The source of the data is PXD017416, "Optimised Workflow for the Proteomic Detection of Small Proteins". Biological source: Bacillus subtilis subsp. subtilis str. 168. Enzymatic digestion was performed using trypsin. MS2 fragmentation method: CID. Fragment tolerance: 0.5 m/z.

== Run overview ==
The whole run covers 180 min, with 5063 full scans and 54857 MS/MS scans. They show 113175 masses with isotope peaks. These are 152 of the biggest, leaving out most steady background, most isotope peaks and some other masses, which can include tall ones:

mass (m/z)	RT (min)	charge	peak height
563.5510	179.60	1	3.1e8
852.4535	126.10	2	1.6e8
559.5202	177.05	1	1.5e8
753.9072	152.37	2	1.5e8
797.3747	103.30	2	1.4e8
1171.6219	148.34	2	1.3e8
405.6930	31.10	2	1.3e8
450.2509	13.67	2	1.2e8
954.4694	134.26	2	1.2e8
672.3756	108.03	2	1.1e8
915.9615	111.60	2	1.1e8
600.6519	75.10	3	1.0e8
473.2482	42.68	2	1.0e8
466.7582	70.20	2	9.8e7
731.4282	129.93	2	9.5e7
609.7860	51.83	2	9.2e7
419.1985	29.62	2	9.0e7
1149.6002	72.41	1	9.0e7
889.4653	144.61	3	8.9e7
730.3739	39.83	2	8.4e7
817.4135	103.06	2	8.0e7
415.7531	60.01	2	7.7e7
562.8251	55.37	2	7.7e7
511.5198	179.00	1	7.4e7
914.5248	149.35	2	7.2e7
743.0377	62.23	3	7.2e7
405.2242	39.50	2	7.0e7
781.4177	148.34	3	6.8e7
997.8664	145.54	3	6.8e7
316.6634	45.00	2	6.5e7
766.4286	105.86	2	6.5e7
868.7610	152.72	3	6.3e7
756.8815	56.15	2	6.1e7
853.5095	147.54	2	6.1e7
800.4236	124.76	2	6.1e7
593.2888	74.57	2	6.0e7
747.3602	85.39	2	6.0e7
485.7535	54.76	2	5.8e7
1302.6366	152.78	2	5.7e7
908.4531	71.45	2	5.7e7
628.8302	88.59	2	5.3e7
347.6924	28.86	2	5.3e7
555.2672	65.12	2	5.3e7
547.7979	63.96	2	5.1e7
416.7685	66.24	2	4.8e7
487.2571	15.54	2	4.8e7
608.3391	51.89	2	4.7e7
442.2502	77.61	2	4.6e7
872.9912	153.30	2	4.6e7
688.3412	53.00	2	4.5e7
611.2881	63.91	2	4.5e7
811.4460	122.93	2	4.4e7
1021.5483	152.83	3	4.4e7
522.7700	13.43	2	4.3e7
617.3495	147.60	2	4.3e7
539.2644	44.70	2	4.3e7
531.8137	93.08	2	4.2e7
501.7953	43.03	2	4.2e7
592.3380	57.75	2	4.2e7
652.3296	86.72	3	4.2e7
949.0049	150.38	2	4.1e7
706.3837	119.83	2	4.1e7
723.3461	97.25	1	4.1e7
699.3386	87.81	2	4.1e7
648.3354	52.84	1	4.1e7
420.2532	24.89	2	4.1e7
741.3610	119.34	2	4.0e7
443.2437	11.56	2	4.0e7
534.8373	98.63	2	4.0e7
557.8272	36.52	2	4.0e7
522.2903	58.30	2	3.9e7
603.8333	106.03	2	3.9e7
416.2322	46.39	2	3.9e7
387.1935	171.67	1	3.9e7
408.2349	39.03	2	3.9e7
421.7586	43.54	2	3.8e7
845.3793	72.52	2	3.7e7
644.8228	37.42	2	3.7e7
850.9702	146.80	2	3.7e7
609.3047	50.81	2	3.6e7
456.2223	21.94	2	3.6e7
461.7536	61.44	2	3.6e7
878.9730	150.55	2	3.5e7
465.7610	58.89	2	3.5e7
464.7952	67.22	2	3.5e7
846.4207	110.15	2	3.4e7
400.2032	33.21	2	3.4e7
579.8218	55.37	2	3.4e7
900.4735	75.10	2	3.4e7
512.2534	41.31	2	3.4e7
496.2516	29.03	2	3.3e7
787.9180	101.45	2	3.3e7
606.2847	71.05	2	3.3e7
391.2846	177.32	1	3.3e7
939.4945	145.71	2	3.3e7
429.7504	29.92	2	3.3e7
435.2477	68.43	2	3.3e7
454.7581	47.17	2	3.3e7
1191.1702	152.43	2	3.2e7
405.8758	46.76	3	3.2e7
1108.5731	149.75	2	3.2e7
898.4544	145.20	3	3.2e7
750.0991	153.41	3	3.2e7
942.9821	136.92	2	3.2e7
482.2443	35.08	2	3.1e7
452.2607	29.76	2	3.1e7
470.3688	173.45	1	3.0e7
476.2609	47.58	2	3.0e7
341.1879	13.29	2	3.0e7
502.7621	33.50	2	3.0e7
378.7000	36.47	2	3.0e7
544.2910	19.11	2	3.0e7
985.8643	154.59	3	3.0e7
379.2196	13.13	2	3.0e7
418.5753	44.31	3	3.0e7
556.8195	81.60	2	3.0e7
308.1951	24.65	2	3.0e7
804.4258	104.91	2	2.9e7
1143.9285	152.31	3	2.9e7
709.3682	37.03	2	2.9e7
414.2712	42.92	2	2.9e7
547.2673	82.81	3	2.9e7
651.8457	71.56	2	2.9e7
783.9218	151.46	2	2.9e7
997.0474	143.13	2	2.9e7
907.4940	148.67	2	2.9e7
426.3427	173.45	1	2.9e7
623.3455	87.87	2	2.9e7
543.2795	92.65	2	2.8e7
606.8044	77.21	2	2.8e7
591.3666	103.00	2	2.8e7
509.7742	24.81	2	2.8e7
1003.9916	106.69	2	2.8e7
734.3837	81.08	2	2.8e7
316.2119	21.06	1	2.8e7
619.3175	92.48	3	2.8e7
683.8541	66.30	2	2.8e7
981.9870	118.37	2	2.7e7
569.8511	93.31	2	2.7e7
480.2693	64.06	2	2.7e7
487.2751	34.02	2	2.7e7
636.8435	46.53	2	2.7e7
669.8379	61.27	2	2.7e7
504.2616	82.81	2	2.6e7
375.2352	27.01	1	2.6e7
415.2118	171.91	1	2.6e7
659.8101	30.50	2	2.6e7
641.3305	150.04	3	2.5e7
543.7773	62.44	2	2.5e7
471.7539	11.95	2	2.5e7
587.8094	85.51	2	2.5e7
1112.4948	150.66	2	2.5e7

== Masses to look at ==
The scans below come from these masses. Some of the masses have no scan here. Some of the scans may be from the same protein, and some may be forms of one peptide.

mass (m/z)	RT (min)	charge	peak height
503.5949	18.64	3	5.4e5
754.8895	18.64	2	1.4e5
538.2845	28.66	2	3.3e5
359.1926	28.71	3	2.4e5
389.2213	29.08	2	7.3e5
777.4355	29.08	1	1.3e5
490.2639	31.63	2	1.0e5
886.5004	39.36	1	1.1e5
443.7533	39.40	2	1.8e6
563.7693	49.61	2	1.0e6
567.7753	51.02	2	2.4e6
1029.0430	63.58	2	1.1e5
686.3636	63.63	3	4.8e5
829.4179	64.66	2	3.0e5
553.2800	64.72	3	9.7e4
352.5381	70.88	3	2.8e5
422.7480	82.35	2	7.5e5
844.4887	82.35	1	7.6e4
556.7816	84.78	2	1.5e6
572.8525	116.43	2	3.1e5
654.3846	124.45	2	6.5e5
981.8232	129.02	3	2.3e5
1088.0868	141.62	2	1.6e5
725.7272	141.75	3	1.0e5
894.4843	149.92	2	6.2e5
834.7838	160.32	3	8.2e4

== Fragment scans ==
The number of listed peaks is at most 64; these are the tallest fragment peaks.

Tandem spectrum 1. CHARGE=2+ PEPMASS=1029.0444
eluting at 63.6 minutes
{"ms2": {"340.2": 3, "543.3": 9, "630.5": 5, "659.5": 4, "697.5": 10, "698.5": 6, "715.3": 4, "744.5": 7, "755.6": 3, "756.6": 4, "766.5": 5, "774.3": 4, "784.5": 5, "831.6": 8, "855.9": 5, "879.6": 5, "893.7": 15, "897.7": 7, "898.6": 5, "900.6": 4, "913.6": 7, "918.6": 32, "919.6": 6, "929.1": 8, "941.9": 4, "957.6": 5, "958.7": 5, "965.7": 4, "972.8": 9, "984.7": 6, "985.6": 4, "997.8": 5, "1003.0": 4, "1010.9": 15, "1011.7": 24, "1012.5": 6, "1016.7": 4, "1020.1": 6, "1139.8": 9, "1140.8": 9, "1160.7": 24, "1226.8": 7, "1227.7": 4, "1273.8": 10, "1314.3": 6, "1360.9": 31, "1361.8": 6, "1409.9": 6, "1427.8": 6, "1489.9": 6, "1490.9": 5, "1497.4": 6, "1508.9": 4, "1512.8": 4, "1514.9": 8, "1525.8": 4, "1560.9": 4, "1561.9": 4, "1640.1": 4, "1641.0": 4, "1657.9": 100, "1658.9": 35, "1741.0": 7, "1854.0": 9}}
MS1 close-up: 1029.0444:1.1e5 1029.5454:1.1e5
Fragment ions: y5 at 543.3, y6 at 630.5, b7 at 697.5, b7 M+1 at 698.5, y7 at 744.5, a8 at 756.6, b8-H2O at 766.5, b8 at 784.5, y8 at 831.6, b9-H2O at 879.6, y17++ at 893.7, b9 at 897.7, b9 M+1 at 898.6, y9-H2O at 900.6, y9 at 918.6, y9 M+1 at 919.6, y18++ at 929.1, y19++ at 972.8, b11 at 1139.8, y11 at 1160.7, b12 at 1226.8, b12 M+1 at 1227.7, y12 at 1273.8, y13 at 1360.9, y13 M+1 at 1361.8, b14-H2O at 1409.9, b14 at 1427.8, y14 at 1489.9, y14 M+1 at 1490.9, b15 at 1514.9, y15 at 1560.9, y15 M+1 at 1561.9, y16-H2O at 1640.1, y16 at 1657.9, y16 M+1 at 1658.9, b17 at 1741.0, b18 at 1854.0
Interpretation: LSAKPAESIEISSNSPEIGK (99%)
Protein: Beta sliding clamp (dnaN, P05649)

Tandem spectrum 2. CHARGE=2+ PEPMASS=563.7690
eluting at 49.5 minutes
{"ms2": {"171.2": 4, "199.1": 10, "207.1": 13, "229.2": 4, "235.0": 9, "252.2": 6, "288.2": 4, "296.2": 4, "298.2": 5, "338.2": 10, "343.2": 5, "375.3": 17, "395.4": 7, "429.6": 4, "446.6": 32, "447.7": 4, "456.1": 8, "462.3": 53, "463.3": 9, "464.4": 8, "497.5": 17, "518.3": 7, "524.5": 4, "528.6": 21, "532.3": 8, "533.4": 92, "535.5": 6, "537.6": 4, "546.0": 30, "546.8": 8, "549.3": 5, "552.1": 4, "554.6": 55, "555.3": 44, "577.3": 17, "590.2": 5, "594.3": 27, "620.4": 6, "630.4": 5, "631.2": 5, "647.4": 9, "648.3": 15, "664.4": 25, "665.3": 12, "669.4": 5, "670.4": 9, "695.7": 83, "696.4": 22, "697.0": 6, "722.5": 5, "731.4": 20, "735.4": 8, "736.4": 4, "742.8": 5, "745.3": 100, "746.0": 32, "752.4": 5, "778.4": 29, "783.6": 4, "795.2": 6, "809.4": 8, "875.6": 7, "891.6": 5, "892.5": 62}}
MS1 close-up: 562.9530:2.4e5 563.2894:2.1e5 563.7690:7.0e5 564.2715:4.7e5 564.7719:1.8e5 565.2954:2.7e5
Fragment ions: a2 at 207.1, b2 at 235.0, y2 at 288.2, y3 at 375.3, y8++ at 446.6, y4 at 462.3, b4 at 463.3, y5 at 533.4, prec-H2O++ at 554.6, b5-NH3 at 577.3, b5 at 594.3, y6-NH3 or b6-H2O at 647.4, b6-NH3 at 648.3, y6 at 664.4, b6 at 665.3, b7-NH3 at 735.4, b7-NH3 M+1 at 736.4, b7 at 752.4, y7 at 778.4, y8-NH3 at 875.6, y8 at 892.5
Interpretation: SFNNMASSLR (99%)
Protein: Methyl-accepting chemotaxis protein McpA (mcpA, P39214)

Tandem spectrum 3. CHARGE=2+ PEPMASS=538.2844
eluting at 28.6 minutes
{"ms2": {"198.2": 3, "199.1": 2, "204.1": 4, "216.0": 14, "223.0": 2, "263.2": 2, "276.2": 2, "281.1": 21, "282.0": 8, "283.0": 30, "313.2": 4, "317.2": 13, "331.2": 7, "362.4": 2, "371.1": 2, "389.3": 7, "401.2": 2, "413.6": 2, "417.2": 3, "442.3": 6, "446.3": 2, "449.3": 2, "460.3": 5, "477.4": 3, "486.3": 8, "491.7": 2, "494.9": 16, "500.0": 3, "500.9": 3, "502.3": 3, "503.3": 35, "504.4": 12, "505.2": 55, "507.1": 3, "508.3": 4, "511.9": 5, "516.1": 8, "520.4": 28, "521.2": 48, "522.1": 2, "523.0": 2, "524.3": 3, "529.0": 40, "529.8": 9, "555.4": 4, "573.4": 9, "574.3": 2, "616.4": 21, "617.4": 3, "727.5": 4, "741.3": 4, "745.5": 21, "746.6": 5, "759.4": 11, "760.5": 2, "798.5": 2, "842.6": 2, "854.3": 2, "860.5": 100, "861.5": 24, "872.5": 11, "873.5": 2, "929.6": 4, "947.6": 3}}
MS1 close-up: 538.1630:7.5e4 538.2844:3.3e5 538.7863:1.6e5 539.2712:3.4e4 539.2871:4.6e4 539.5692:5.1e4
Fragment ions: b2-H2O at 198.2, y2 at 204.1, b2 at 216.0, b3-H2O at 313.2, y3 at 317.2, b3 at 331.2, b4-H2O at 442.3, y4 at 446.3, b4 at 460.3, y5-NH3 at 486.3, y9++ at 494.9, y5 at 503.3, y5 M+1 at 504.4, prec-H2O++ at 529.0, b5 at 573.4, b5 M+1 at 574.3, y6 at 616.4, y6 M+1 at 617.4, y7-H2O at 727.5, b7-H2O at 741.3, y7 at 745.5, y7 M+1 at 746.6, b7 at 759.4, b7 M+1 at 760.5, y8 at 860.5, y8 M+1 at 861.5, b8 at 872.5, b8 M+1 at 873.5, b9 at 929.6
Interpretation: SKDELGELGK (99%)
Protein: Methyl-accepting chemotaxis protein McpA (mcpA, P39214)

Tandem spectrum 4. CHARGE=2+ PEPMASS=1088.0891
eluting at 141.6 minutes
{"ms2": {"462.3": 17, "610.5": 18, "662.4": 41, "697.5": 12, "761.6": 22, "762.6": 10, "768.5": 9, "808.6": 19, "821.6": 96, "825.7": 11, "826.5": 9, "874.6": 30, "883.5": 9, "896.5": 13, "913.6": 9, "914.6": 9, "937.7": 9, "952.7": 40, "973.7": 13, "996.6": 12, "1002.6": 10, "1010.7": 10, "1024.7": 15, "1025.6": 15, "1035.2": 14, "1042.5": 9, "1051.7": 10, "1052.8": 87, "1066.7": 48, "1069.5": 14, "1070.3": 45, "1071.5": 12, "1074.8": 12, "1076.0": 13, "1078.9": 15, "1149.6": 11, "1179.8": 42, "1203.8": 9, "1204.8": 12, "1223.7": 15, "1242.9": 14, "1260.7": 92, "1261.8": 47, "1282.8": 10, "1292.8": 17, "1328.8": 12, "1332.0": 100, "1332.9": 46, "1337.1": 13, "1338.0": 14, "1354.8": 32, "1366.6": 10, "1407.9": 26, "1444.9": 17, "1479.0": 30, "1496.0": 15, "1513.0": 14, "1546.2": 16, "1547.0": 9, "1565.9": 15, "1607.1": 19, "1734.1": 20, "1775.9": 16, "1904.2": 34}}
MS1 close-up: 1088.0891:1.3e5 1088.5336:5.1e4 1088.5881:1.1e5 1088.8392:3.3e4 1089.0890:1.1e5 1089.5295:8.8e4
Fragment ions: y5 at 610.5, b7 at 697.5, b8 at 768.5, y7 at 821.6, b9 at 883.5, y8 at 952.7, b10 at 996.6, y9 at 1066.7, y10 at 1179.8, b12 at 1223.7, y11 at 1292.8, b13 at 1354.8, y12 at 1407.9, y13 at 1479.0, b15 at 1565.9, y14 at 1607.1, b18 at 1904.2
Interpretation: LLADGVQADILNMPNPLQPR (90%)
Protein: Putative hydrolase YdeN (ydeN, P96671)

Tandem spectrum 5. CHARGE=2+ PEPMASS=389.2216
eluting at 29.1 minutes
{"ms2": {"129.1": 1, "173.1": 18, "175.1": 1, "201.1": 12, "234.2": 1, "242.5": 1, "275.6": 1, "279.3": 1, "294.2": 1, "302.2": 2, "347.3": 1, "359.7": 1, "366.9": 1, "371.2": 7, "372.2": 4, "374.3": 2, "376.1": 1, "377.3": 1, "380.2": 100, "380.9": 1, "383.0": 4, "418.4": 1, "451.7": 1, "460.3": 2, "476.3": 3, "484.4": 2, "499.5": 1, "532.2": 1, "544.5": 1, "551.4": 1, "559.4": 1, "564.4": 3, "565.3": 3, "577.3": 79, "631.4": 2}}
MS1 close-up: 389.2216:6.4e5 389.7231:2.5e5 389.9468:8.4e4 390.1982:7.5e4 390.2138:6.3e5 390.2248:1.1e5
Fragment ions: a2 at 173.1, b2 at 201.1, prec-H2O++ at 380.2, y4 at 476.3, y5 at 577.3
Interpretation: SLTELSK (95%)
Protein: Beta sliding clamp (dnaN, P05649)

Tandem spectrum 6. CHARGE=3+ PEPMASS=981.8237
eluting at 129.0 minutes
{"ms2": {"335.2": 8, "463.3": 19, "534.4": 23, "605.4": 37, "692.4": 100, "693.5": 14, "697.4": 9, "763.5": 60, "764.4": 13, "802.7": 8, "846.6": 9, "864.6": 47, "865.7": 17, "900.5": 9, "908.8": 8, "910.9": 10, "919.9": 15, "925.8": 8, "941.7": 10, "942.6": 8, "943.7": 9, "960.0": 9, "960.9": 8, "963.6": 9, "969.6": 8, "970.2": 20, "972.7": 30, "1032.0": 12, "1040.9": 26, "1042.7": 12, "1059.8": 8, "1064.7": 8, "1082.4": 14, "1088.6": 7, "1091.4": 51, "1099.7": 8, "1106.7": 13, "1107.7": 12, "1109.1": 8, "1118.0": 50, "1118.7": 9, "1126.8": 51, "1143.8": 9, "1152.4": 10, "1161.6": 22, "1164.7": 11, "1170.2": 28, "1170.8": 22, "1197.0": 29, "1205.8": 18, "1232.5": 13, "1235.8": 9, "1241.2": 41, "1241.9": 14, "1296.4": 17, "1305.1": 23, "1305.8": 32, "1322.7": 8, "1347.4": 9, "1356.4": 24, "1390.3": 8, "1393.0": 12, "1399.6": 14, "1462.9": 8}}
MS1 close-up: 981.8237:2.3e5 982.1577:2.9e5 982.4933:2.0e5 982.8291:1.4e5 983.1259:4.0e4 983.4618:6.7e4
Fragment ions: y3 at 335.2, y4 at 463.3, y5 at 534.4, y6 at 605.4, y7 at 692.4, y7 M+1 at 693.5, y8 or b7 at 763.5, b16-H2O++ at 802.7, y9 at 864.6, y9 M+1 at 865.7, b20++ at 1040.9, b10 at 1064.7, y11-H2O at 1088.6, b21++ or y22++ at 1091.4, y11 at 1106.7, b22++ at 1126.8, b23++ at 1170.2, b24++ at 1205.8, y12 at 1235.8, b25++ at 1241.2, b26-H2O++ at 1296.4, b26++ at 1305.1, y13 at 1322.7, b28-H2O++ at 1390.3
Interpretation: SLIHAIQDSVDNVAASSEELTASAAQTSK (99%)
Protein: Methyl-accepting chemotaxis protein McpA (mcpA, P39214)

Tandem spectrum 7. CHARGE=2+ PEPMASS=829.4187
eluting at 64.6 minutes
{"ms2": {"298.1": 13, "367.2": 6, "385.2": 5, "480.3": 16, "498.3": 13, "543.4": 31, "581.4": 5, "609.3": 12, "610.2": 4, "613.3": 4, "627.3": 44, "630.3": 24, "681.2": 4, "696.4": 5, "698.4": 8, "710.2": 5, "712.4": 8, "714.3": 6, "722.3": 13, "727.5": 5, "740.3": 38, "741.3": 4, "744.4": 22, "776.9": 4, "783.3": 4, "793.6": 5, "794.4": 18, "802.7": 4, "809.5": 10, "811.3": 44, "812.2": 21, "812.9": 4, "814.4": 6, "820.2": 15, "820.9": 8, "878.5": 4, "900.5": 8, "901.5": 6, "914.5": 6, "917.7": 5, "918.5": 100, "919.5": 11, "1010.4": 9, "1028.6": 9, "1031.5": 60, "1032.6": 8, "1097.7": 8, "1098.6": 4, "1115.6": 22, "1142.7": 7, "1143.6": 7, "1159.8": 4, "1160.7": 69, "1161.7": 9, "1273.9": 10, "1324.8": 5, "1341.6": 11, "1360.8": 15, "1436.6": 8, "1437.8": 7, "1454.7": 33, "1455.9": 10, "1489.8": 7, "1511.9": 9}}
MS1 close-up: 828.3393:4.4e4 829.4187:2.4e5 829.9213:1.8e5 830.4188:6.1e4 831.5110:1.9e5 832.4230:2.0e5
Compared with scan 1, the neutral mass is about 399.25 Da lighter. Recurring here: scan 1's y5, y6, y7, y9, y11, y12, y13 and y14. Moved by the same mass: that scan's b7 to 298.1 (b3 here), b8 to 385.2 (b4 here), b9 to 498.3 (b5 here), b11 to 740.3 (b7 here), b14 to 1028.6 (b10 here).
Fragment ions: b3 at 298.1, b4-H2O at 367.2, b4 at 385.2, b5-H2O at 480.3, b5 at 498.3, y5 at 543.4, b6-H2O at 609.3, b6-H2O M+1 at 610.2, y6-NH3 at 613.3, b6 at 627.3, y6 at 630.3, a7 at 712.4, b7-H2O at 722.3, y7-NH3 at 727.5, b7 at 740.3, b7 M+1 at 741.3, y7 at 744.4, b8-H2O at 809.5, y8-NH3 at 814.4, prec-H2O++ at 820.2, y9-H2O at 900.5, b9 at 914.5, y9 at 918.5, y9 M+1 at 919.5, b10-H2O at 1010.4, b10 at 1028.6, y10 at 1031.5, y10 M+1 at 1032.6, b11-H2O at 1097.7, b11 at 1115.6, y11-H2O at 1142.7, y11 at 1160.7, y11 M+1 at 1161.7, y12 at 1273.9, b13-NH3 at 1324.8, b13 at 1341.6, y13 at 1360.8, b14-H2O at 1436.6, b14-NH3 at 1437.8, b14 at 1454.7, b14 M+1 at 1455.9, y14 at 1489.8
Interpretation: PAESIEISSNSPEIGK (99%)
Protein: Beta sliding clamp (dnaN, P05649)

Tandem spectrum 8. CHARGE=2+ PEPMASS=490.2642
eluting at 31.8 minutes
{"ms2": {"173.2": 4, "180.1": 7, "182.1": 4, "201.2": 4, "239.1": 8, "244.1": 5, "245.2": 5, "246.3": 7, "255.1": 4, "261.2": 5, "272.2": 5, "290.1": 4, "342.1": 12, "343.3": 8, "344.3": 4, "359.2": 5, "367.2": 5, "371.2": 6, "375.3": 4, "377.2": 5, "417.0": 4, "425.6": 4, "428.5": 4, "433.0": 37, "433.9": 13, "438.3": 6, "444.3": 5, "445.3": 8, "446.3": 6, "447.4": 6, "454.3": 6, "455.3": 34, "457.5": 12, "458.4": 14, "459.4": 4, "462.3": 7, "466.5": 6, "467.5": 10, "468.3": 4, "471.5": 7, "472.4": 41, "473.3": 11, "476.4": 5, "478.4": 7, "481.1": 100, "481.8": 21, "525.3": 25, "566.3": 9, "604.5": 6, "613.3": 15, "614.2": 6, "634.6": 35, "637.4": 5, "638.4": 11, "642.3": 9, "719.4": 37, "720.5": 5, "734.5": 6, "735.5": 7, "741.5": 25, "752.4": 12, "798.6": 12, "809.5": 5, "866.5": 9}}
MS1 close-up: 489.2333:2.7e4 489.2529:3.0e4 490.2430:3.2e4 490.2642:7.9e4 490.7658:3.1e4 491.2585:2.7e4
Fragment ions: y1 at 182.1, y2 at 239.1, b3 at 342.1, y3 at 367.2, b4-NH3 at 438.3, b4 at 455.3, prec-H2O++ at 481.1, y5 at 525.3, b6 at 613.3, b6 M+1 at 614.2, y6 at 638.4, y7-H2O at 734.5, b7 at 741.5, y7 at 752.4, b8 at 798.6
Interpretation: KVNIGTQGY (99%)
Protein: Methyl-accepting chemotaxis protein McpA (mcpA, P39214)

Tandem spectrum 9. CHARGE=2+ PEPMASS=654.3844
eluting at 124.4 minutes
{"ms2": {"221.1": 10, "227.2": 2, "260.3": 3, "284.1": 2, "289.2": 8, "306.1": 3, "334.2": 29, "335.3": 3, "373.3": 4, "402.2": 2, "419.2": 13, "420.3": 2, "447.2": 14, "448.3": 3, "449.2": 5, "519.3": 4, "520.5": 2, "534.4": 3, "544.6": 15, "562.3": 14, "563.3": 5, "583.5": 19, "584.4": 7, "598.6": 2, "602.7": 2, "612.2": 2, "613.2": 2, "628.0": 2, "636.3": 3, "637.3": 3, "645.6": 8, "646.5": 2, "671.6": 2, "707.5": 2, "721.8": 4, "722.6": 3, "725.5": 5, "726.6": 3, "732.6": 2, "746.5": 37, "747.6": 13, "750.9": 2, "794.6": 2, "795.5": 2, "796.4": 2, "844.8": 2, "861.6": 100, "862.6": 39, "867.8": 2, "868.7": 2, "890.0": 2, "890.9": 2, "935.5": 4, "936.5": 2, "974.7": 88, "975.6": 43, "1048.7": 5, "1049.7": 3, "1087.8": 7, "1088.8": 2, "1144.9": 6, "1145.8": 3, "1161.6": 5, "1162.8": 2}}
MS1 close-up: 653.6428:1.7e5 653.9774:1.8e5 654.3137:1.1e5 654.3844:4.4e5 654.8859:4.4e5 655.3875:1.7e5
Fragment ions: b2 at 221.1, y2 at 260.3, b3 at 334.2, y3 at 373.3, a4 at 419.2, b4 at 447.2, b4 M+1 at 448.3, a5 at 534.4, y9++ at 544.6, b5 at 562.3, b5 M+1 at 563.3, y5 at 583.5, y5 M+1 at 584.4, prec-H2O++ at 645.6, b6 at 725.5, b6 M+1 at 726.6, y6 at 746.5, y6 M+1 at 747.6, y7 at 861.6, y7 M+1 at 862.6, b8 at 935.5, b8 M+1 at 936.5, y8 at 974.7, y8 M+1 at 975.6, b9 at 1048.7, b9 M+1 at 1049.7, y9 at 1087.8, y9 M+1 at 1088.8, b10 at 1161.6
Interpretation: YGIIDYPILLK (99%)
Protein: SPbeta prophage-derived uncharacterized protein YokE (yokE, O32002)

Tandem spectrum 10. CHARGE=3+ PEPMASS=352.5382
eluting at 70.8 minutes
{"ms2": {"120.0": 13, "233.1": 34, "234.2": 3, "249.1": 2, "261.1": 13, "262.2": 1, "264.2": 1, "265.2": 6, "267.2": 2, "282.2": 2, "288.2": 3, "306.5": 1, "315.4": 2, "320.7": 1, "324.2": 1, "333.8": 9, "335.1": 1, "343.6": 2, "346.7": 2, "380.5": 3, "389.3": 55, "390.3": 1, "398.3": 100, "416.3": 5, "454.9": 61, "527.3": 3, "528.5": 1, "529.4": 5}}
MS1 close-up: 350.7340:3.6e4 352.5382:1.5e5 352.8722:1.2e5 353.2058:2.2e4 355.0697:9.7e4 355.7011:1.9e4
Fragment ions: imm(F) at 120.0, a2 at 233.1, b2 at 261.1, y4++ at 265.2, y2 at 288.2, y5++ at 333.8, prec-H2O+++ at 346.7, y6-H2O++ at 389.3, y6++ at 398.3, y3 at 416.3, y7++ at 454.9, b4 at 527.3, b4 M+1 at 528.5, y4 at 529.4
Interpretation: FLEHLQLR (50%) / FLEHIQLR (50%)
Leucine and isoleucine cannot be told apart here.
Protein: Putative hydrolase YdeN (ydeN, P96671)

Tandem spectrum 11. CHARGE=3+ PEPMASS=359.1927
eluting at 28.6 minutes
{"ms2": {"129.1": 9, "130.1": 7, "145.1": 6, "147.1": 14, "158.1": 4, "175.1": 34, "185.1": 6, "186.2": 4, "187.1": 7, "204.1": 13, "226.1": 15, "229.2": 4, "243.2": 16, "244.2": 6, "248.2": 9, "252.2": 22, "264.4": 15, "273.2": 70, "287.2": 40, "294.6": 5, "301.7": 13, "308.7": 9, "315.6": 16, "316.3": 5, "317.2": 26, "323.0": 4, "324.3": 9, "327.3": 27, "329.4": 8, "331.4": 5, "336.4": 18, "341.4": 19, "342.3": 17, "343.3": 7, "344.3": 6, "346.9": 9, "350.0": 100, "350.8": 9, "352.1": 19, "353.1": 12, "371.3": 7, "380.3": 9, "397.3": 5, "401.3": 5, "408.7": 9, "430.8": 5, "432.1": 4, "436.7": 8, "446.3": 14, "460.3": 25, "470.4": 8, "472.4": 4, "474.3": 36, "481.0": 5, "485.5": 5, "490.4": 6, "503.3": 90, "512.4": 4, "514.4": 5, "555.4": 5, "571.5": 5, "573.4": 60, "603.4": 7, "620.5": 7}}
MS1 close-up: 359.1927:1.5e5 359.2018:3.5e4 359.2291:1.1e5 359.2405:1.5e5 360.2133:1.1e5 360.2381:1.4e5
Same neutral mass as scan 3, in a different charge state and at about the same time. The peaks in common include that scan's b4, b5, y2, y3, y4 and y5.
Fragment ions: y1 at 147.1, y2 at 204.1, y5++ at 252.2, b5++ at 287.2, y6++ at 308.7, y3 at 317.2, b7++ at 380.3, y8++ at 430.8, b8++ at 436.7, y4 at 446.3, b4 at 460.3, y5 at 503.3, b5 at 573.4
Interpretation: SKDELGELGK (99%)
Protein: Methyl-accepting chemotaxis protein McpA (mcpA, P39214)

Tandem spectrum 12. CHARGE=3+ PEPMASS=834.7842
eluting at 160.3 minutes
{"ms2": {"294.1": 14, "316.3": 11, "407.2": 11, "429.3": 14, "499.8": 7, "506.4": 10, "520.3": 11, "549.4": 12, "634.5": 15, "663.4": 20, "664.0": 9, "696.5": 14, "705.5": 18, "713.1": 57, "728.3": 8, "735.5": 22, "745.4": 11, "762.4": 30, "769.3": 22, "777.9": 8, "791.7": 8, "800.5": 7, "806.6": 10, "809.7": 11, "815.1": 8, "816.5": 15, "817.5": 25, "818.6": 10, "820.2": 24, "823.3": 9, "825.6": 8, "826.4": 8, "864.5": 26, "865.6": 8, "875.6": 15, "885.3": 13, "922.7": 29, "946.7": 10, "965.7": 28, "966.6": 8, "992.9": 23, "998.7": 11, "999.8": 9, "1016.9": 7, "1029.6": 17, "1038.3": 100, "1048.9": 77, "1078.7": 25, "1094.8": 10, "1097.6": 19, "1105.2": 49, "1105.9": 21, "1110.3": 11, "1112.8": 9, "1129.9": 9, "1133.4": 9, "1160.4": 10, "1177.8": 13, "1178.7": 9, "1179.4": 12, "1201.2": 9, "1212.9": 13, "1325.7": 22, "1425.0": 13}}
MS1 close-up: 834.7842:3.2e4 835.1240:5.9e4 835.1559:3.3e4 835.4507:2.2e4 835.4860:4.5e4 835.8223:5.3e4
Fragment ions: y2 at 294.1, y3 at 407.2, b8++ at 499.8, y4 at 506.4, y5 at 634.5, b11++ at 663.4, b12++ at 713.1, a6 at 728.3, y6 at 735.5, y14-H2O++ at 800.5, y14++ at 809.7, b14++ at 820.2, y7 at 864.5, y7 M+1 at 865.6, b15-H2O++ at 875.6, b7 at 885.3, y8 at 965.7, y8 M+1 at 966.6, b18++ at 1048.9, y9 at 1078.7, b9 at 1097.6, b19++ at 1105.2, y19++ at 1110.3, y10 at 1177.8, b11 at 1325.7
Interpretation: [Carbamidomethyl]-ILDDNQELVDIVITETQVLFK (35%) / ILDDNQE[Carbamidomethyl]LVDIVITETQVLFK (15%) / other (50%)
Positional isomers that this scan does not fully resolve.
Protein: Beta sliding clamp (dnaN, P05649), if the peptide is right

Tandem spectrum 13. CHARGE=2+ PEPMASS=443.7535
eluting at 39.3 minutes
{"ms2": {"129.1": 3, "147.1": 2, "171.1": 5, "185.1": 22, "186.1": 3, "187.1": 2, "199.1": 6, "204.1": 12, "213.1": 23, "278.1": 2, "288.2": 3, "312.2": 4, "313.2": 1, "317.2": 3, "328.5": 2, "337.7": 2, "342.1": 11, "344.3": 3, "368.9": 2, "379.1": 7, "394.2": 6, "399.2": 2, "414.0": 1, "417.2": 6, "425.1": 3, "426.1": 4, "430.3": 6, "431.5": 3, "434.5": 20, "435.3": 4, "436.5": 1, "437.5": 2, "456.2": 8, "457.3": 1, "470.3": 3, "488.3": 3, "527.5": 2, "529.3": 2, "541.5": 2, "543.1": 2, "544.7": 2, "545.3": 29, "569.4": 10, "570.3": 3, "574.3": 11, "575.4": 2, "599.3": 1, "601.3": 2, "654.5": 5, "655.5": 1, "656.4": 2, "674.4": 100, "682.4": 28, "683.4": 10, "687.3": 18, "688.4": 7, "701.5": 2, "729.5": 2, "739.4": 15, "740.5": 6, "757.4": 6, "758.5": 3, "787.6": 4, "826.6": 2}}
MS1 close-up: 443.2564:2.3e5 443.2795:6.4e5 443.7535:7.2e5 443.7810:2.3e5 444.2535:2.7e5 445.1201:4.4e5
Fragment ions: a2 at 185.1, b2 at 213.1, y2 at 288.2, y6++ at 337.7, b3 at 342.1, y3 at 417.2, y4 at 488.3, y5 at 545.3, y6-H2O at 656.4, y6 at 674.4, y7 at 787.6
Interpretation: VLEGAEIR (99%)
Protein: Beta sliding clamp (dnaN, P05649)

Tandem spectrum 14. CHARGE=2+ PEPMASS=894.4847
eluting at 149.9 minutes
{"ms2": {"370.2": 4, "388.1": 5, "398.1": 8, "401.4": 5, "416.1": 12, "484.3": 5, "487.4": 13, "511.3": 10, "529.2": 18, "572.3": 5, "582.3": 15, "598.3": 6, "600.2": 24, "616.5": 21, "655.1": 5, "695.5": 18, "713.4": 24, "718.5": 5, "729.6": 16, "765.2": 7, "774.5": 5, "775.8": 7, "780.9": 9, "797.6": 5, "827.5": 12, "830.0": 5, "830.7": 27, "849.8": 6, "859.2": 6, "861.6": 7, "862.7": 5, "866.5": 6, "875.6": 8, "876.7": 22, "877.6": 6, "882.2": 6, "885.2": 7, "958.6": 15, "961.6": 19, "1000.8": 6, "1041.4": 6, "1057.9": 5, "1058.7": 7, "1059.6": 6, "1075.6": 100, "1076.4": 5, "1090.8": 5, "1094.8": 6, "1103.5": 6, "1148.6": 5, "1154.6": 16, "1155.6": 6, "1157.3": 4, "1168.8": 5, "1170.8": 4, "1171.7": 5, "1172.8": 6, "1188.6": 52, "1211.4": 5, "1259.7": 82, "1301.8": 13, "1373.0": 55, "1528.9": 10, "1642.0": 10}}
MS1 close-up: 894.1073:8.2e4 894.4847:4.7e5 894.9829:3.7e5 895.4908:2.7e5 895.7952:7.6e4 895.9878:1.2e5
Fragment ions: a5 at 388.1, b5-H2O at 398.1, b5 at 416.1, y4 at 487.4, b6-H2O at 511.3, b6 at 529.2, a7 at 572.3, b7-H2O at 582.3, y5-H2O at 598.3, b7 at 600.2, y5 at 616.5, b8-H2O at 695.5, b8 at 713.4, y6 at 729.6, y14++ at 765.2, b9 at 827.5, y7 at 830.7, b10 at 958.6, y8 at 961.6, b11-H2O at 1041.4, y9-NH3 at 1058.7, y9 at 1075.6, b12-H2O at 1154.6, y10-H2O at 1170.8, y10-NH3 at 1171.7, b12 at 1172.8, y10 at 1188.6, y11 at 1259.7, b13 at 1301.8, y12 at 1373.0, y14 or b15 at 1528.9, b16 at 1642.0
Interpretation: DGSGVIAINMTIENLLK (99%)
Protein: Methyl-accepting chemotaxis protein McpA (mcpA, P39214)

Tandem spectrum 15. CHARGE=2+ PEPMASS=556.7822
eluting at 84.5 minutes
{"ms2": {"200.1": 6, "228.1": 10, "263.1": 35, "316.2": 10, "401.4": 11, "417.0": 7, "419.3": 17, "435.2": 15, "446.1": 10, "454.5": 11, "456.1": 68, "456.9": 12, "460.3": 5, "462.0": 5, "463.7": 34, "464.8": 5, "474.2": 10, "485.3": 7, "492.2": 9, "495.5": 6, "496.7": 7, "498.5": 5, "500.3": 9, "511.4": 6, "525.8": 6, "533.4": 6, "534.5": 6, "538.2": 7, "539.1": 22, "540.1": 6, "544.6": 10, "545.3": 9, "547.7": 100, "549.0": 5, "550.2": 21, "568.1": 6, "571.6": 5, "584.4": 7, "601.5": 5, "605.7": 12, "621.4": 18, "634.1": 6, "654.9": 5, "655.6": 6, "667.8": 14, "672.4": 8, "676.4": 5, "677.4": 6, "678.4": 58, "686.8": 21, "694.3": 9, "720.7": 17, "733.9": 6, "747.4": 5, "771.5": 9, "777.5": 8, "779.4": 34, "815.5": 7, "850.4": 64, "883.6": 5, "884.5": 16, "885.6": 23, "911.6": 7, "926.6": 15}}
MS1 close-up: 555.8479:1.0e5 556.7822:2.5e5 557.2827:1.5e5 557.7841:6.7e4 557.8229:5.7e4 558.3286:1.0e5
Fragment ions: y2 at 263.1, b3-H2O at 316.2, y3 at 419.3, b4 at 435.2, y8++ at 463.7, b5-H2O at 474.2, b5 at 492.2, b6-H2O at 545.3, prec-H2O++ at 547.7, y4 at 550.2, y5 at 621.4, b7-H2O at 676.4, y6 at 678.4, b7 at 694.3, y7 at 779.4, b8 at 850.4, y8 at 926.6
Interpretation: VSFTGAMRPF (99%)
Protein: Beta sliding clamp (dnaN, P05649)

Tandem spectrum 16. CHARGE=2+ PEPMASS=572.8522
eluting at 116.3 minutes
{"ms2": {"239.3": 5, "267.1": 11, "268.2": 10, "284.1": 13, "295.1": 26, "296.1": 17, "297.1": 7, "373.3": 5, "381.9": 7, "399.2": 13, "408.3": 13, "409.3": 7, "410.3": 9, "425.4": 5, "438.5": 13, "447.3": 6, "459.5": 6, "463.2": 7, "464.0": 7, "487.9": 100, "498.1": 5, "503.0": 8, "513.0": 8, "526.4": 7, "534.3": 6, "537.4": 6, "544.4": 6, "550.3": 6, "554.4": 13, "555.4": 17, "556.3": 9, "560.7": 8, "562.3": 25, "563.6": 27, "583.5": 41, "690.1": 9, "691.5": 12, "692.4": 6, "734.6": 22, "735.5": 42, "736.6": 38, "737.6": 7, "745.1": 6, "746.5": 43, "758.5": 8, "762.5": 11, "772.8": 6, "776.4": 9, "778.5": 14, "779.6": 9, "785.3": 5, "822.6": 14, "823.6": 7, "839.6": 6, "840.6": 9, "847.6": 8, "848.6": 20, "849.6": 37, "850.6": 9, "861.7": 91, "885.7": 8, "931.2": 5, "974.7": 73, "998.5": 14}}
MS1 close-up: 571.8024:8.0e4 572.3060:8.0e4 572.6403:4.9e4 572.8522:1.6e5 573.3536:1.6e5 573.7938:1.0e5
Against scan 9, the neutral mass is about 163.06 Da lighter. Shared peaks include scan 9's y3, y5, y6, y7 and y8. Moved by the same mass: scan 9's b4 to 284.1 (b3 here), b5 to 399.2 (b4 here), b6 to 562.3 (b5 here), b9 to 885.7 (b8 here), b10 to 998.5 (b9 here).
Fragment ions: b3 at 284.1, y3 at 373.3, b4 at 399.2, y8++ at 487.9, a5 at 534.3, b5 at 562.3, y5 at 583.5, y6 at 746.5, y7 at 861.7, b8 at 885.7, y8 at 974.7, b9 at 998.5
Interpretation: GIIDYPILLK (99%)
Protein: SPbeta prophage-derived uncharacterized protein YokE (yokE, O32002)

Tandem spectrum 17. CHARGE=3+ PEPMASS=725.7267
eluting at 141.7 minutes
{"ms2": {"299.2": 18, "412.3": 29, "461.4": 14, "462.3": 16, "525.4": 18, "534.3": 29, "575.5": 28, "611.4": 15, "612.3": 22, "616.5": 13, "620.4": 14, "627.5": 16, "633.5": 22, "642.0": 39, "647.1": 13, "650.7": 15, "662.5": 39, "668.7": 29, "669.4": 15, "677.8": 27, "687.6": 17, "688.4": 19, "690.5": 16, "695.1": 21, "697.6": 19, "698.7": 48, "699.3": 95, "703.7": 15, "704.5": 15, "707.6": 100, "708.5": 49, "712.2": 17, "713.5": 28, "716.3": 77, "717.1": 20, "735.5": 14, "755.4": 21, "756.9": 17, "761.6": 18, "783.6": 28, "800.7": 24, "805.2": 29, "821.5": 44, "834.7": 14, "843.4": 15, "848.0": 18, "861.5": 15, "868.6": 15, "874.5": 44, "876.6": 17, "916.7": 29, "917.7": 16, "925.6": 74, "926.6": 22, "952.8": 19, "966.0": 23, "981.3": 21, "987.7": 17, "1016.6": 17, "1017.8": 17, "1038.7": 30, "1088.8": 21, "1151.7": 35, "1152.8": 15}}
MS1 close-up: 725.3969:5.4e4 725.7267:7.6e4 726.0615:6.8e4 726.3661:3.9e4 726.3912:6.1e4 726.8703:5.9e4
Fragment ions: y3 at 462.3, y4 at 575.5, b6-H2O at 611.4, b6-NH3 at 612.3, b13-H2O++ at 642.0, y5 at 662.5, b14-H2O++ at 698.7, b14++ at 707.6, b7-NH3 at 713.5, y6 at 761.6, b16++ at 800.7, b8 at 843.4, y7 at 874.5
Interpretation: QAIQSTTIAGETVIVSIWEK selected as M+1 (90%)
Protein: (R,R)-butanediol dehydrogenase (bdhA, O34788)

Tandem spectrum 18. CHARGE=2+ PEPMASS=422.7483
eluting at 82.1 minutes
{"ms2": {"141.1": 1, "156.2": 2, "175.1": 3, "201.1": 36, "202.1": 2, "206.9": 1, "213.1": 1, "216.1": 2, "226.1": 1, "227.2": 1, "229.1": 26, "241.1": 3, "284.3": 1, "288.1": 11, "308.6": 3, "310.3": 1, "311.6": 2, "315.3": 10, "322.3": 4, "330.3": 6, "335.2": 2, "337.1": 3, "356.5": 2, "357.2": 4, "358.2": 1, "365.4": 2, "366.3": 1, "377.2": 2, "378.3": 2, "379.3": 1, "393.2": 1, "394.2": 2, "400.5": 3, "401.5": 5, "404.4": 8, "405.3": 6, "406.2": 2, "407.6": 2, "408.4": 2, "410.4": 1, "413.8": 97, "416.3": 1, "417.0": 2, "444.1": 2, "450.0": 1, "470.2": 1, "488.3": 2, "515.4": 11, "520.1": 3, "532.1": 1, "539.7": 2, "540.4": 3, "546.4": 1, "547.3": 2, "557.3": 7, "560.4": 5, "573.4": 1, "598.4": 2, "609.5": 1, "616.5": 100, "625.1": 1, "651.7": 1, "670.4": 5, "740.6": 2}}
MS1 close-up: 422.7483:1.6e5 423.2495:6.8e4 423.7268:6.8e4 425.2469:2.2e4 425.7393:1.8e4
Fragment ions: y1 at 175.1, a2 at 201.1, b2 at 229.1, y2 at 288.1, y5++ at 308.6, b3 at 330.3, y3 at 401.5, prec-H2O++ at 413.8, y4 at 515.4, b5-NH3 at 540.4, b5 at 557.3, y5 at 616.5, b6 at 670.4
Interpretation: DITNILR (99%)
Protein: Methyl-accepting chemotaxis protein McpA (mcpA, P39214) (or a close relative)

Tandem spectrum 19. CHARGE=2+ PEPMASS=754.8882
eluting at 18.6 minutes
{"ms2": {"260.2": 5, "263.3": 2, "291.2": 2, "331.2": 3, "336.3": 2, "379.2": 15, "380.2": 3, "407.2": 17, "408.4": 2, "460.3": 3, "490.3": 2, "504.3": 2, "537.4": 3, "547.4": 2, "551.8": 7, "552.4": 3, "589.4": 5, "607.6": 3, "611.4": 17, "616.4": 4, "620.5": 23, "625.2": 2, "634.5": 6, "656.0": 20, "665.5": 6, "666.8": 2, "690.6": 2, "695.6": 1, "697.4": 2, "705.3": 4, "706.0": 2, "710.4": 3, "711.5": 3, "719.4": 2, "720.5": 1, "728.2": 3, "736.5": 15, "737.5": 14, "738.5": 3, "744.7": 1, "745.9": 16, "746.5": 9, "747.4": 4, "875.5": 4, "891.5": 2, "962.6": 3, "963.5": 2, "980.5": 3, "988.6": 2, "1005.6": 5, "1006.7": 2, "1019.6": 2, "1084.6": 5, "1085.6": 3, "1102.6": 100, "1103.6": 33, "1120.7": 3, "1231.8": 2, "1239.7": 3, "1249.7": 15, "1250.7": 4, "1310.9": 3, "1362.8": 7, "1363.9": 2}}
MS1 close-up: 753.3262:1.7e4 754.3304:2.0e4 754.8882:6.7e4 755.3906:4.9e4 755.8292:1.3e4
Fragment ions: y2 at 260.2, a4 at 379.2, b4 at 407.2, b4 M+1 at 408.4, y4 at 490.3, b5 at 504.3, y5 at 547.4, y11-H2O++ at 611.4, y6-H2O at 616.4, y11++ at 620.5, y6 at 634.5, y12++ at 656.0, prec-H2O++ at 745.9, b8 at 875.5, y8 at 891.5, b9 at 962.6, b9 M+1 at 963.5, y9 at 1005.6, y9 M+1 at 1006.7, b10 at 1019.6, y10-H2O at 1084.6, y10 at 1102.6, y10 M+1 at 1103.6, b11 at 1120.7, y11 at 1239.7, b12 at 1249.7, b12 M+1 at 1250.7, b13 at 1362.8, b13 M+1 at 1363.9
Interpretation: VVAHPNEQSGTELK (99%)
Protein: Methyl-accepting chemotaxis protein McpA (mcpA, P39214)

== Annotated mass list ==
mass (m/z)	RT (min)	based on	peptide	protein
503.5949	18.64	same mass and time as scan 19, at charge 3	VVAHPNEQSGTELK	mcpA
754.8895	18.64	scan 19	VVAHPNEQSGTELK	mcpA
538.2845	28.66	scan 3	SKDELGELGK	mcpA
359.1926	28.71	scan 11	SKDELGELGK	mcpA
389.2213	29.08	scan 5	SLTELSK	dnaN
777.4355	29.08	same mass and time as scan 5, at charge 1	SLTELSK	dnaN
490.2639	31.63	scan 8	KVNIGTQGY	mcpA
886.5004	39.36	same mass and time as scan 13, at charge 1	VLEGAEIR	dnaN
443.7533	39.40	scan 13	VLEGAEIR	dnaN
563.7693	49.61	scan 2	SFNNMASSLR	mcpA
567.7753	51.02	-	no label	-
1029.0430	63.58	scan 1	LSAKPAESIEISSNSPEIGK	dnaN
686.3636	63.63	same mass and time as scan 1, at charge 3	LSAKPAESIEISSNSPEIGK	dnaN
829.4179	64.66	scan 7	PAESIEISSNSPEIGK	dnaN
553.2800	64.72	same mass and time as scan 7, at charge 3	PAESIEISSNSPEIGK	dnaN
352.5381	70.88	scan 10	FLEHLQLR (I or L uncertain)	ydeN
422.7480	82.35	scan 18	DITNILR	mcpA (or a close relative)
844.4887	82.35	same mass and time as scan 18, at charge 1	DITNILR	mcpA (or a close relative)
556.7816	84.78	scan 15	VSFTGAMRPF	dnaN
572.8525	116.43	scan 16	GIIDYPILLK	yokE
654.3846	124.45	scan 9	YGIIDYPILLK	yokE
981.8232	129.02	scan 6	SLIHAIQDSVDNVAASSEELTASAAQTSK	mcpA
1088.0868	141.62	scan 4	LLADGVQADILNMPNPLQPR	ydeN
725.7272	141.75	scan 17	QAIQSTTIAGETVIVSIWEK selected as M+1	bdhA
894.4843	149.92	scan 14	DGSGVIAINMTIENLLK	mcpA
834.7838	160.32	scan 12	[Carbamidomethyl]-ILDDNQELVDIVITETQVLFK (only a guess)	dnaN, if the peptide is right

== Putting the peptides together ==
- Scans 1, 5, 7, 13 and 15: 5 peptides of Beta sliding clamp (dnaN, P05649). These scans cover residues 207-213, 292-311 and 341-358 of its 378 residues. Scan 12 may belong here too.
- Scans 2, 3, 6, 8, 11, 14, 18 and 19: 7 peptides of Methyl-accepting chemotaxis protein McpA (mcpA, P39214). These scans cover residues 174-190, 194-202, 212-225, 332-380 and 475-481 of its 661 residues. 1 of the peptides could also come from a close relative.
- Scans 4 and 10: 2 peptides of Putative hydrolase YdeN (ydeN, P96671). These scans cover residues 27-46 and 80-87 of its 190 residues.
- Scans 9 and 16: 2 peptides of SPbeta prophage-derived uncharacterized protein YokE (yokE, O32002). These scans cover residues 12-22 of its 160 residues.